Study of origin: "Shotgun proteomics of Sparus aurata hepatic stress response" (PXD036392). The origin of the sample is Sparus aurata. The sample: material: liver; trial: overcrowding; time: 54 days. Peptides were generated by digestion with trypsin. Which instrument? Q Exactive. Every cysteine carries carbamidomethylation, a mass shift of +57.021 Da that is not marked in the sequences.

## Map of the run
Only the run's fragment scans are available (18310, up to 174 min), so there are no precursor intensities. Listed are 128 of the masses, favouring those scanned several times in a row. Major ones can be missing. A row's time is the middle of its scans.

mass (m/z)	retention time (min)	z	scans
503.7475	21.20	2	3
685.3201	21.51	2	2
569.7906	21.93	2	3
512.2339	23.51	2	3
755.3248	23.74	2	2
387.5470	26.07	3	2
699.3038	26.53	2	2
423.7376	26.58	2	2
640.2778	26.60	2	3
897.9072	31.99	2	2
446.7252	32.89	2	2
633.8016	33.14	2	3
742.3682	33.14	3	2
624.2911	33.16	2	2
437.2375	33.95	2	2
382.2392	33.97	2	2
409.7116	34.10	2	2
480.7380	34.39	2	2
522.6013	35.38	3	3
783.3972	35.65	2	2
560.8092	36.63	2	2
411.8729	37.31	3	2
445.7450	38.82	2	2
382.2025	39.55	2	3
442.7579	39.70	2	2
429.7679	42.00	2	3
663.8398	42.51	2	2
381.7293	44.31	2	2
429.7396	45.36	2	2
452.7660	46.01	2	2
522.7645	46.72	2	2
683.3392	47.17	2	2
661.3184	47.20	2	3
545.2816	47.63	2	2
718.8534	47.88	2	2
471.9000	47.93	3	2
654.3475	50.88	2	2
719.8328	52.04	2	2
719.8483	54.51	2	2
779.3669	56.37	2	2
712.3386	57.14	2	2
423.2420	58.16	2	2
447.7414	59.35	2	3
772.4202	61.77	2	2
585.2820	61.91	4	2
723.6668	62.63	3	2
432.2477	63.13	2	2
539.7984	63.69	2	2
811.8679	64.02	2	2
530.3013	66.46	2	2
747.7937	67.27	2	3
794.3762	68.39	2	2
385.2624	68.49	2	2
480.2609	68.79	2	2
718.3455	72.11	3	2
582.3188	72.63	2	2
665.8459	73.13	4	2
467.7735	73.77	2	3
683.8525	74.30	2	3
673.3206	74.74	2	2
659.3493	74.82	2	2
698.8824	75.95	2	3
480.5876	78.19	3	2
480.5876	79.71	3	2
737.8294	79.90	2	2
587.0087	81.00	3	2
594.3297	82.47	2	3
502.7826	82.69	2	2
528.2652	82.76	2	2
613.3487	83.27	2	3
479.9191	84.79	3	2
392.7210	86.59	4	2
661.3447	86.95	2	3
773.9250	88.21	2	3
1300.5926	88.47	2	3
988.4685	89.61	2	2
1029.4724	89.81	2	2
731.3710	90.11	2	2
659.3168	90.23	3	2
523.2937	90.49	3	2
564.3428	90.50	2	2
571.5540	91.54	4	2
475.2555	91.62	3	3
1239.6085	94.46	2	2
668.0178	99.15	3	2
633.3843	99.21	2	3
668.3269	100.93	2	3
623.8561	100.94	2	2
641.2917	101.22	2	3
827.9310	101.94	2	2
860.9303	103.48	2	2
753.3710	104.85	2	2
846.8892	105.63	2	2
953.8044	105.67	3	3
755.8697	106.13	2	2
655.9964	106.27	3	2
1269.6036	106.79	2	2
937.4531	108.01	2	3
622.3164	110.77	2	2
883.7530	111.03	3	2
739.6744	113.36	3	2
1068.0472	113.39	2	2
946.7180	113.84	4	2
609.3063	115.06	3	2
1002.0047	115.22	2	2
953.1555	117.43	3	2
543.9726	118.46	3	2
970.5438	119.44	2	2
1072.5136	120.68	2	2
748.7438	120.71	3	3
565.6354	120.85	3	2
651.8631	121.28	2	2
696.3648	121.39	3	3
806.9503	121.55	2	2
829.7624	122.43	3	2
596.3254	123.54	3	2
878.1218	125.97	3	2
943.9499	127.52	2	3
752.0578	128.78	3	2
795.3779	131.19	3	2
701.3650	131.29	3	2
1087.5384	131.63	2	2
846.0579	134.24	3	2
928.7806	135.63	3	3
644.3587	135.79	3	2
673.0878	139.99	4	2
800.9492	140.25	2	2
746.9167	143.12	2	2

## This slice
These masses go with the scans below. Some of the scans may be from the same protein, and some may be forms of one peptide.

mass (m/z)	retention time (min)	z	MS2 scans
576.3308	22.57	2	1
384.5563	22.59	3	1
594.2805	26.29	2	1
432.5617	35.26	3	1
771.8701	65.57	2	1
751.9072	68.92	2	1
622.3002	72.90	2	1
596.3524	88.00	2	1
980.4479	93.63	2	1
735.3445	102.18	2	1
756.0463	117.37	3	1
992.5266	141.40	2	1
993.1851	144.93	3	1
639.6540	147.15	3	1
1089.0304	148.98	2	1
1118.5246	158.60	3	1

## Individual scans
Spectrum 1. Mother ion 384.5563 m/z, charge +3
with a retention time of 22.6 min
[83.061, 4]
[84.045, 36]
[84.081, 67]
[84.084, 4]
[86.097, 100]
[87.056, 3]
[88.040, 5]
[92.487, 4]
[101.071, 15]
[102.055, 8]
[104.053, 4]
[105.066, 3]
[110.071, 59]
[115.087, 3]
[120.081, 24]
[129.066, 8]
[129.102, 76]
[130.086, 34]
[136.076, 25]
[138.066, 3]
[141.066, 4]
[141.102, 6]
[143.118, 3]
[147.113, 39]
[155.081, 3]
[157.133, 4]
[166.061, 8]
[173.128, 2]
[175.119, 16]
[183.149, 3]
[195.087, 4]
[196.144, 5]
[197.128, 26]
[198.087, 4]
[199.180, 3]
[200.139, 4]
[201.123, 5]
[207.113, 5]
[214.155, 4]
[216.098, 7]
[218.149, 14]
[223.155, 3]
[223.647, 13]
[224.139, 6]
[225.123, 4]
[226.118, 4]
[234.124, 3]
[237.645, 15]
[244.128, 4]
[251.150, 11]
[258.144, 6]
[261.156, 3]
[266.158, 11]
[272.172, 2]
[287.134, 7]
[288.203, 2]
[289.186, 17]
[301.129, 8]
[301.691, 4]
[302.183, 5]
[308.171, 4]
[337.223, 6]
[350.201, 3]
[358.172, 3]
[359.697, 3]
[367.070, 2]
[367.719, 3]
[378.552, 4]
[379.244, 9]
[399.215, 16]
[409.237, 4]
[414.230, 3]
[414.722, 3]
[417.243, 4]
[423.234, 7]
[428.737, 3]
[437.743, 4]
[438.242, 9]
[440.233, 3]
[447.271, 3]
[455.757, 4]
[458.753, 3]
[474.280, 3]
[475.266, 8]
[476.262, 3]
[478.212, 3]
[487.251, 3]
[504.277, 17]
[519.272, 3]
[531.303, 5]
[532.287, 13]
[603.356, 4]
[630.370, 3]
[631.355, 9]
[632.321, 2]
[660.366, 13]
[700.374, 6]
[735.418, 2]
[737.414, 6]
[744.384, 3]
Sequences that fit:
  QLLHGVSQAAK (almost certain)
Protein: Lysosomal Pro-X carboxypeptidase (PRCP, A0A671TDH1)
Peaks accounted for: {"84.05": "imm Q-NH3", "84.08": "imm K-NH3", "86.10": "imm L/I", "101.07": "a1", "110.07": "imm H", "129.10": "y1-H2O", "130.09": "y1-NH3", "147.11": "y1", "195.09": "HG internal", "198.09": "SQ-H2O internal", "200.14": "y2-H2O", "201.12": "y2-NH3", "214.16": "a2", "216.10": "SQ internal", "218.15": "y2", "223.16": "LH-CO internal", "224.14": "b2-H2O", "225.12": "b2-NH3", "237.65": "b4-H2O^2+", "244.13": "y5-NH3^2+", "251.15": "LH internal", "266.16": "b5-H2O^2+", "287.13": "SQA internal", "289.19": "y3", "308.17": "LHG internal", "337.22": "b3-H2O", "358.17": "SQAA internal", "359.70": "b7-NH3^2+", "378.55": "precursor-H2O^3+", "399.22": "y8^2+", "417.24": "y4", "423.23": "b8-H2O^2+", "455.76": "y9^2+", "458.75": "b9-H2O^2+", "474.28": "b4-H2O", "475.27": "b4-NH3", "487.25": "y5-NH3", "504.28": "y5", "531.30": "b5-H2O", "532.29": "b5-NH3", "630.37": "b6-H2O", "631.36": "b6-NH3", "660.37": "y7", "735.42": "b7"}

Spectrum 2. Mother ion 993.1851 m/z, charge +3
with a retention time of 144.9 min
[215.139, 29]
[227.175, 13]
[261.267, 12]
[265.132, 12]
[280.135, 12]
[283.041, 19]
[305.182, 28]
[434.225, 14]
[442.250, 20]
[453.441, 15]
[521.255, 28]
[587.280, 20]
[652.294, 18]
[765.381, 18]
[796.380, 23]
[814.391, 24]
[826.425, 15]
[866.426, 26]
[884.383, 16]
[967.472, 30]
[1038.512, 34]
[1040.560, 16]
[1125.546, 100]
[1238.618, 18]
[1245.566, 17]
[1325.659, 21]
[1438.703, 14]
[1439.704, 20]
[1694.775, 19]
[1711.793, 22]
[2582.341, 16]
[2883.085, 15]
Sequences that fit:
  TLEGQDAVIIILGTNNSLSATTLMSEGTK (almost certain)
Protein: Biliverdin reductase B (BLVRB, A0A671VDX8)
Peaks accounted for: {"215.14": "b2", "227.18": "II internal", "305.18": "y3", "434.23": "y4", "521.26": "y5", "652.29": "y6", "765.38": "y7", "796.38": "b8-H2O", "814.39": "b8", "866.43": "y8", "967.47": "y9", "1038.51": "y10", "1040.56": "b10", "1125.55": "y11", "1238.62": "y12", "1325.66": "y13", "1439.70": "y14", "1694.78": "y17-NH3"}

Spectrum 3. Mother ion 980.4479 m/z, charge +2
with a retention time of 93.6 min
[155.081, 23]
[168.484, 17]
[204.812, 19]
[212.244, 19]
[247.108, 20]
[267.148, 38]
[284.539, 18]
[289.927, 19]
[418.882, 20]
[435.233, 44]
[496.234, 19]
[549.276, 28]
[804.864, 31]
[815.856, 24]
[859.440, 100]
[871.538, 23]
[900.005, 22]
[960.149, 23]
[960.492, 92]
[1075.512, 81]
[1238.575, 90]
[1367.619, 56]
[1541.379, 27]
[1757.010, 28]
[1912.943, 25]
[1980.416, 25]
Sequences that fit:
  FFGPGSEYDTPVNNPYR (almost certain)
Protein: Selenoprotein J (selenoj, A0A671Y2R8)
Peaks accounted for: {"155.08": "GP internal", "267.15": "a2", "435.23": "y3", "549.28": "y4", "804.86": "y14^2+", "859.44": "y7", "960.49": "y8", "1075.51": "y9", "1238.58": "y10", "1367.62": "y11"}

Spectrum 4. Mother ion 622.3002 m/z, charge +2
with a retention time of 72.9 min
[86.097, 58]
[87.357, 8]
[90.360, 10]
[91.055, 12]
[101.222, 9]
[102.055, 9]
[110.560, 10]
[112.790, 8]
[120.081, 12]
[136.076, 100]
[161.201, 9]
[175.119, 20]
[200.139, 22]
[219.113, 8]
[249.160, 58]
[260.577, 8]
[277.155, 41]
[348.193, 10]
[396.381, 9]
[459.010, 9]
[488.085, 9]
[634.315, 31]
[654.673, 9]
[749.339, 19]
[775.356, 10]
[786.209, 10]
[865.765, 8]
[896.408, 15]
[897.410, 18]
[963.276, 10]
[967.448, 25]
Sequences that fit:
  YLAFDSAVSDR (almost certain)
Protein: Lysosomal Pro-X carboxypeptidase (PRCP, A0A671TDH1)
Peaks accounted for: {"86.10": "imm L/I", "120.08": "imm F", "136.08": "imm Y", "175.12": "y1", "219.11": "AF internal", "249.16": "a2", "277.16": "b2", "348.19": "b3", "634.32": "y6", "749.34": "y7", "896.41": "y8", "967.45": "y9"}

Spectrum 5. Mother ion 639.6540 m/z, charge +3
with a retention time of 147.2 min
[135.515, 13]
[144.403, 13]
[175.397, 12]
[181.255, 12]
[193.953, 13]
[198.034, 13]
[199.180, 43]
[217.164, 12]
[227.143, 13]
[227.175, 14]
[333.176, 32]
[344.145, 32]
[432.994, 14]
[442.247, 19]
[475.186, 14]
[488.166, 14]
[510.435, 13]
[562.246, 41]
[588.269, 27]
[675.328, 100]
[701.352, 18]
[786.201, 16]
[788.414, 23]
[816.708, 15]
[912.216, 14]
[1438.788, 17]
Sequences that fit:
  LLLDDMLEDAILNDGEK (highly likely)
Protein: Caspase-1 (casp1, A8E0J8)
Peaks accounted for: {"199.18": "a2", "227.18": "b2", "333.18": "y3", "344.15": "LDD internal", "475.19": "LDDM internal", "562.25": "y5", "675.33": "y6", "701.35": "b6", "788.41": "y7"}

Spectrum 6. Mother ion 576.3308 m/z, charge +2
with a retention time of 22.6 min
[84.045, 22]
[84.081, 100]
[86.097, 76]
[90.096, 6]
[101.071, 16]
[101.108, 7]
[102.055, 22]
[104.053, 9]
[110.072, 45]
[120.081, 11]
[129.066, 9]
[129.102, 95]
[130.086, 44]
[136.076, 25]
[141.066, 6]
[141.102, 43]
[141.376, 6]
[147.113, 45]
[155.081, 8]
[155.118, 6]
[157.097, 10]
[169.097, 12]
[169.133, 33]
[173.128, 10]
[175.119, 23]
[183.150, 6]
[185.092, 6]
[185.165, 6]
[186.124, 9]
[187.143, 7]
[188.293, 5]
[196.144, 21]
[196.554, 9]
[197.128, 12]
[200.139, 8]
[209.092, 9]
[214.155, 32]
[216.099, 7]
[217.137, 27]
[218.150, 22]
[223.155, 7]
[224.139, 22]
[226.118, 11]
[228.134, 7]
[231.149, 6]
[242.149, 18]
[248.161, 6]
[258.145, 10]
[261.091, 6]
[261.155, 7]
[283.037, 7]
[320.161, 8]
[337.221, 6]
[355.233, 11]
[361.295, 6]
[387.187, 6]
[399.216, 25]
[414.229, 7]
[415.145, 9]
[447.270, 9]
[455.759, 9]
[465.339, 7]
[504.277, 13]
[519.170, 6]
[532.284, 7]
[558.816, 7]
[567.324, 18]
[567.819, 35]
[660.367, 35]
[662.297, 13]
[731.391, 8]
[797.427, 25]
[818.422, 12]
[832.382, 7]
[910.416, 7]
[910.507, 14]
The same neutral mass as scan 1, in a different charge state and at about the same time. Recurring here: that scan's y1, y2, y5, y7, y8^2+ and y9^2+.
Sequences that fit:
  QLLHGVSQAAK (almost certain)
Protein: Lysosomal Pro-X carboxypeptidase (PRCP, A0A671TDH1)
Peaks accounted for: {"84.05": "imm Q-NH3", "84.08": "imm K-NH3", "86.10": "imm L/I", "101.07": "a1", "101.11": "imm K", "110.07": "imm H", "129.10": "y1-H2O", "130.09": "y1-NH3", "147.11": "y1", "157.10": "GV internal", "200.14": "y2-H2O", "214.16": "a2", "216.10": "SQ internal", "218.15": "y2", "224.14": "b2-H2O", "242.15": "b2", "337.22": "b3-H2O", "355.23": "b3", "399.22": "y8^2+", "455.76": "y9^2+", "504.28": "y5", "532.28": "b5-NH3", "567.32": "precursor-H2O^2+", "567.82": "precursor-NH3^2+", "660.37": "y7", "797.43": "y8", "910.51": "y9"}

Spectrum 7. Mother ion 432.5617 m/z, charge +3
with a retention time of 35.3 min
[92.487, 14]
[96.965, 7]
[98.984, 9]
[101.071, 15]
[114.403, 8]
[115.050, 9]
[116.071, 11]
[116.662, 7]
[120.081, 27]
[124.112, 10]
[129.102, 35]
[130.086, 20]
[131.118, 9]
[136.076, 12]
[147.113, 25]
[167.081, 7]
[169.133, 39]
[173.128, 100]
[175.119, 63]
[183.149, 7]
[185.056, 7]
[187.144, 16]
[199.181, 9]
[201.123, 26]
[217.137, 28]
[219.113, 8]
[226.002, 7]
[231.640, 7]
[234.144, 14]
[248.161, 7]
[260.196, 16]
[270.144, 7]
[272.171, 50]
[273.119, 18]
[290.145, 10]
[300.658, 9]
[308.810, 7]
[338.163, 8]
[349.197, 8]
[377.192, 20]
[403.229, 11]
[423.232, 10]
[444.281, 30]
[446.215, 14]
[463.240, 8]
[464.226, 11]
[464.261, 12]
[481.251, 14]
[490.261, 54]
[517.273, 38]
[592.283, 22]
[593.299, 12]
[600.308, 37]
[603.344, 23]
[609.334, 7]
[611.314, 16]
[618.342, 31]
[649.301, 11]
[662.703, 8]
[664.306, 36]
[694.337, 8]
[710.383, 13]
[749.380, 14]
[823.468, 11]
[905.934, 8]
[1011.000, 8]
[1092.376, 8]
Sequences that fit:
  RGYSQTLSLDR (almost certain)
Protein: Metalloendopeptidase (LOC115586108, A0A671XG91)
Peaks accounted for: {"101.07": "imm Q", "136.08": "imm Y", "175.12": "y1", "273.12": "y2-NH3", "290.15": "y2", "338.16": "b6-H2O^2+", "349.20": "a3", "377.19": "b3", "403.23": "y3", "446.22": "b4-H2O", "464.23": "b4", "490.26": "y4", "592.28": "b5", "603.34": "y5"}

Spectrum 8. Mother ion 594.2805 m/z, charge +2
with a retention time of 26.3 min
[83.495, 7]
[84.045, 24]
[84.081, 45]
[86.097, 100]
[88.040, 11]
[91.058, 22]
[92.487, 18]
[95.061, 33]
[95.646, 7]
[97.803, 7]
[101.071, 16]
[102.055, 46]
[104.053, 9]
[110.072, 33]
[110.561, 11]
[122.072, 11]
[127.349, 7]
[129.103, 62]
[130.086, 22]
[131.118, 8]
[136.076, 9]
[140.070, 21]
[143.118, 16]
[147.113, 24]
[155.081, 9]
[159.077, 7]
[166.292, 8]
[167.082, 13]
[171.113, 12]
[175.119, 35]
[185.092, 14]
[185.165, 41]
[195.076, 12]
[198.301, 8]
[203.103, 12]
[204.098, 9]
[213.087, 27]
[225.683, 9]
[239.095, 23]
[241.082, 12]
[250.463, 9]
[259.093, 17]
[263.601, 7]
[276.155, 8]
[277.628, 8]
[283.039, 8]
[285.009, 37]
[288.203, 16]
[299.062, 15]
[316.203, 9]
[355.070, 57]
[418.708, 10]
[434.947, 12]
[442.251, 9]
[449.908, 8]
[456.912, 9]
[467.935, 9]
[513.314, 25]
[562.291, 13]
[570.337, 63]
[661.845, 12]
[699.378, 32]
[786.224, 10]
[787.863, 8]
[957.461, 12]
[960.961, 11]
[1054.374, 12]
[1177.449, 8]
Sequences that fit:
  ETEEEGPQLR (almost certain)
Protein: Coronin (CORO1B, A0A671W8P9)
Peaks accounted for: {"84.05": "imm E-H2O", "86.10": "imm L/I", "101.07": "imm Q", "102.06": "a1", "175.12": "y1", "203.10": "a2", "213.09": "b2-H2O", "288.20": "y2", "513.31": "y4", "570.34": "y5", "699.38": "y6", "957.46": "y8"}

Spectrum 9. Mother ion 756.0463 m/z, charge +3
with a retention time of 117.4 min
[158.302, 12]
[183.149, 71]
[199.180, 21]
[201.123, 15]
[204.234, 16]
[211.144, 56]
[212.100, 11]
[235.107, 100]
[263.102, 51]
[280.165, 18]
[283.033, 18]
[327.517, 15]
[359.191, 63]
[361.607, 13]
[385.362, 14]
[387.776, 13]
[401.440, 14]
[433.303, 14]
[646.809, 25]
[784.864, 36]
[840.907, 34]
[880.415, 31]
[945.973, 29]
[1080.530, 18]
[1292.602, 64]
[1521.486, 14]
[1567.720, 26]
Sequences that fit:
  DFIPLLSSTPDTVSYRDPDK (highly likely)
Protein: Caspase-1 (casp1, A8E0J8)
Peaks accounted for: {"183.15": "IP-CO internal", "201.12": "LS internal", "211.14": "IP internal", "235.11": "a2", "263.10": "b2", "359.19": "y3", "646.81": "y11^2+", "840.91": "y15^2+", "880.42": "y7", "945.97": "y17^2+", "1080.53": "y9", "1292.60": "y11", "1567.72": "y14"}

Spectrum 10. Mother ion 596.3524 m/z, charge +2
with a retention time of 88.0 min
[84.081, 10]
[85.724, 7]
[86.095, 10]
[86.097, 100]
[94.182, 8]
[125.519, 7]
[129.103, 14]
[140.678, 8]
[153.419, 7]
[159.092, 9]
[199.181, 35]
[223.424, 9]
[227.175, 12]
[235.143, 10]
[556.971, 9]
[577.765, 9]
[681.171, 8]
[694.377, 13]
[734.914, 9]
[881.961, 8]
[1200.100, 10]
Sequences that fit:
  LLTGLGYEVVK (about even)
Protein: Caspase-1 (casp1, A8E0J8), if the peptide is right
Peaks accounted for: {"84.08": "imm K-NH3", "86.10": "imm L/I", "129.10": "y1-H2O", "199.18": "a2", "227.18": "b2", "694.38": "y6"}

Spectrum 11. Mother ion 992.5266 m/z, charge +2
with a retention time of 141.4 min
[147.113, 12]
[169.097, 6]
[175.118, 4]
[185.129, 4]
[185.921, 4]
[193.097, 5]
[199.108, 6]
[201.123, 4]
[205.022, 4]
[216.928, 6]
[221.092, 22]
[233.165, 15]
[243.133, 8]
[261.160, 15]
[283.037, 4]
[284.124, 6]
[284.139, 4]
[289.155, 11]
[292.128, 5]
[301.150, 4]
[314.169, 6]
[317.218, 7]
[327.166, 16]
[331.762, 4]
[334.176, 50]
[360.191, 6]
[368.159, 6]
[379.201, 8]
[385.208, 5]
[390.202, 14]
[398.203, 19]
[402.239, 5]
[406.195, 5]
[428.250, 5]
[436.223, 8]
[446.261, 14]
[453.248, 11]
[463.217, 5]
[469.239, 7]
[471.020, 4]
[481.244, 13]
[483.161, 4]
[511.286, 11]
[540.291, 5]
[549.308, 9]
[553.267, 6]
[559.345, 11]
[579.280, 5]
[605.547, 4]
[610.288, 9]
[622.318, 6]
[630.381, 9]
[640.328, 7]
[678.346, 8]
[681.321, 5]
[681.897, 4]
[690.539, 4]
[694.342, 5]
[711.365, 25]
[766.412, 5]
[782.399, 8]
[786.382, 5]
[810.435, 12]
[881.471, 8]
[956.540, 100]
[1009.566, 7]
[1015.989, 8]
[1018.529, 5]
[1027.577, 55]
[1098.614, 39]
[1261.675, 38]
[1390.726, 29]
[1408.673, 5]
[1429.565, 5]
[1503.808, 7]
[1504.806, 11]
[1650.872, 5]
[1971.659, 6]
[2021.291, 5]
Sequences that fit:
  GYIFLEYAAPTQALEAVK (almost certain)
Protein: Eukaryotic translation initiation factor 3 subunit B (EIF3B, A0A671UYD8)
Peaks accounted for: {"147.11": "y1", "169.10": "AP internal", "185.13": "AL internal", "193.10": "a2", "199.11": "PT internal", "221.09": "b2", "233.17": "IF-CO internal", "243.13": "LE internal", "261.16": "IF internal", "301.15": "TQA internal", "314.17": "ALE internal", "317.22": "y3", "327.17": "PTQ internal", "334.18": "b3", "385.21": "ALEA internal", "390.20": "FLE internal", "398.20": "APTQ internal", "406.20": "LEY internal", "428.25": "y4-H2O", "446.26": "y4", "453.25": "a4", "481.24": "b4", "511.29": "PTQAL internal", "553.27": "FLEY internal", "559.35": "y5", "630.38": "y6", "640.33": "PTQALE internal", "956.54": "y9", "1009.57": "y10-H2O", "1027.58": "y10", "1098.61": "y11", "1261.68": "y12", "1390.73": "y13", "1408.67": "b13-NH3", "1503.81": "y14", "1504.81": "y14 M+1", "1650.87": "y15"}

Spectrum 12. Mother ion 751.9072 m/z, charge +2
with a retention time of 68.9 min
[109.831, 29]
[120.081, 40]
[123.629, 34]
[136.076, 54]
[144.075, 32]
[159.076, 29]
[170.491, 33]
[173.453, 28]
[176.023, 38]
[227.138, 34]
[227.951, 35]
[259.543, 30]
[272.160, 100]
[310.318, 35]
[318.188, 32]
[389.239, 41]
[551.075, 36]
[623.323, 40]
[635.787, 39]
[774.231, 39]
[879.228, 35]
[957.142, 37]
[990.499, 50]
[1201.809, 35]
Sequences that fit:
  TGLIQGSGTAEVELK (highly likely)
Protein: Pyruvate kinase (PKM, A0A671VT28)
Peaks accounted for: {"159.08": "b2", "272.16": "b3", "389.24": "y3", "990.50": "y10"}

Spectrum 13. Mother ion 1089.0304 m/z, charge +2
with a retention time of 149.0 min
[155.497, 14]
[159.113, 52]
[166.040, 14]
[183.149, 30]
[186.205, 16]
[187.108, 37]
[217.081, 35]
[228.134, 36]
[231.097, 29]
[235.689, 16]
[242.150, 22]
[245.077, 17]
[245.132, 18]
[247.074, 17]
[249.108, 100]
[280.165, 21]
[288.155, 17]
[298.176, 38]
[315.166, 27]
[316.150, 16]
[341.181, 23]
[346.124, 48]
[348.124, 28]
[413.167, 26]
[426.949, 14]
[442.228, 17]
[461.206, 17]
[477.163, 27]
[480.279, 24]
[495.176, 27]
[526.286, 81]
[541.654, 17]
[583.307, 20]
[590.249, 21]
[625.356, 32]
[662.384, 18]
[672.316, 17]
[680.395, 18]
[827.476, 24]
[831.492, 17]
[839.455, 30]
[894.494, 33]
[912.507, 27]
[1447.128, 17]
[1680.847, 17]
Sequences that fit:
  SVTPLSLDVVDESVQIMDTE (highly likely)
Protein: Proteasome subunit beta (PSMB10, A0A671VLI8)
Peaks accounted for: {"159.11": "a2", "187.11": "b2", "231.10": "y2-H2O", "249.11": "y2", "280.17": "VTP-H2O internal", "288.16": "b3", "298.18": "VTP internal", "315.17": "SVQ internal", "316.15": "SLD internal", "346.12": "y3-H2O", "348.12": "MDT internal", "461.21": "IMDT internal", "477.16": "y4-H2O", "480.28": "b5-H2O", "495.18": "y4", "526.29": "PLSLD internal", "590.25": "y5-H2O", "625.36": "PLSLDV internal", "680.40": "b7-H2O", "894.49": "b9-H2O", "912.51": "b9"}

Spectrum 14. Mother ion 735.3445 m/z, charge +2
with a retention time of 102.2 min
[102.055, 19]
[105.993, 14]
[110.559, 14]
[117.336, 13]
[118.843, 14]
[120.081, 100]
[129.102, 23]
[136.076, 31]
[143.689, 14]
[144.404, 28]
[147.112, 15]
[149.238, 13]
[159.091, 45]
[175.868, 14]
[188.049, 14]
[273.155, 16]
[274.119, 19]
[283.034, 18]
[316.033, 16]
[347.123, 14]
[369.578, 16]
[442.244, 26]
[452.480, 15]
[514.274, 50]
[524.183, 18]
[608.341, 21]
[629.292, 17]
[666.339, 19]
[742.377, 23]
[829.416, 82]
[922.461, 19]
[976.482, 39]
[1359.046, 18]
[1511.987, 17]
Sequences that fit:
  YGSWFSLDQNPR (highly likely)
Protein: Phospholipase B-like (RBM19, A0A671YDS0)
Peaks accounted for: {"120.08": "imm F", "136.08": "imm Y", "159.09": "imm W", "274.12": "SW internal", "514.27": "y4", "629.29": "y5", "742.38": "y6", "829.42": "y7", "976.48": "y8"}

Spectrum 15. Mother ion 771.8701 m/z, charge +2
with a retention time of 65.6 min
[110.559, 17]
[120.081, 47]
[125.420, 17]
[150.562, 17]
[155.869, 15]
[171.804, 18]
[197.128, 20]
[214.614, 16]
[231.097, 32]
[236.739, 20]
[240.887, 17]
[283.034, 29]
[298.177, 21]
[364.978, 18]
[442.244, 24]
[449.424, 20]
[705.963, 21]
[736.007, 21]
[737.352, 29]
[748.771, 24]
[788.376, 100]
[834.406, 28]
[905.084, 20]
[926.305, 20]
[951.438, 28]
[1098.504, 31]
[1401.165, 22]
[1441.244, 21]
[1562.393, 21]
Sequences that fit:
  ITTEFYPEADGATK (about even)
Protein: Eukaryotic translation initiation factor 3 subunit B (EIF3B, A0A671UYD8), if the peptide is right
Peaks accounted for: {"120.08": "imm F", "197.13": "b2-H2O", "231.10": "TE internal", "298.18": "b3-H2O", "737.35": "b6-H2O", "788.38": "y8", "834.41": "b7-H2O", "951.44": "y9", "1098.50": "y10"}

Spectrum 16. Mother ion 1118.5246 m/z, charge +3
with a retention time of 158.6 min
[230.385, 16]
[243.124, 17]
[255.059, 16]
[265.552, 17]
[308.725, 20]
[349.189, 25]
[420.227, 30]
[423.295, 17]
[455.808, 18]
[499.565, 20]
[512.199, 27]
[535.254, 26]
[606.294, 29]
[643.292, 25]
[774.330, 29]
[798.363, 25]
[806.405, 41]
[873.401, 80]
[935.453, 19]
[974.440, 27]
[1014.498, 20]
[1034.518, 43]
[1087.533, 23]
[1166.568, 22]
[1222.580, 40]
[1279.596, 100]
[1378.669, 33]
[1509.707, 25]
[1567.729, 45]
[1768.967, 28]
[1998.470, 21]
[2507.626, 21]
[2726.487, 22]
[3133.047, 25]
Sequences that fit:
  EAVDDIMVTLNEAASEVGMVGGMVESIADAMAK (almost certain)
Protein: Talin 2a (TLN2, A0A671WEH4)
Peaks accounted for: {"349.19": "y3", "420.23": "y4", "512.20": "b5-H2O", "535.25": "y5", "606.29": "y6", "643.29": "b6", "774.33": "b7", "806.41": "y8", "873.40": "b8", "935.45": "y9", "974.44": "b9", "1034.52": "y10", "1087.53": "b10", "1222.58": "y12", "1279.60": "y13", "1378.67": "y14", "1509.71": "y15"}

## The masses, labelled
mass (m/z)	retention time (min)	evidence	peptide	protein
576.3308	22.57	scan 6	QLLHGVSQAAK	PRCP
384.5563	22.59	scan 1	QLLHGVSQAAK	PRCP
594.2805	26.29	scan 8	ETEEEGPQLR	CORO1B
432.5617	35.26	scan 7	RGYSQTLSLDR	Metalloendopeptidase (A0A671XG91)
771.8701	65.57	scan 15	ITTEFYPEADGATK (uncertain)	EIF3B, if the peptide is right
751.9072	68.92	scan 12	TGLIQGSGTAEVELK	PKM
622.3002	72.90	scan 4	YLAFDSAVSDR	PRCP
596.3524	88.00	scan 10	LLTGLGYEVVK (uncertain)	casp1, if the peptide is right
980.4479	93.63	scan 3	FFGPGSEYDTPVNNPYR	selenoj
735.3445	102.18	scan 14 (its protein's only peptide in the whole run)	YGSWFSLDQNPR	RBM19 (rests on one peptide)
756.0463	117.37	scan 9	DFIPLLSSTPDTVSYRDPDK	casp1
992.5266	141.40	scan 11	GYIFLEYAAPTQALEAVK	EIF3B
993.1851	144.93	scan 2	TLEGQDAVIIILGTNNSLSATTLMSEGTK	BLVRB
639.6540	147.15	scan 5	LLLDDMLEDAILNDGEK	casp1
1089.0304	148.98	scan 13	SVTPLSLDVVDESVQIMDTE	PSMB10
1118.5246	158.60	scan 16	EAVDDIMVTLNEAASEVGMVGGMVESIADAMAK	TLN2

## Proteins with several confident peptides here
- Scans 1, 4 and 6: 2 peptides of Lysosomal Pro-X carboxypeptidase (PRCP, A0A671TDH1). These scans cover residues 311-332 of its 489 residues.
- Scans 5 and 9: 2 peptides of Caspase-1 (casp1, A8E0J8). These scans cover residues 24-40 and 323-342 of its 403 residues. Scan 10 may belong here too.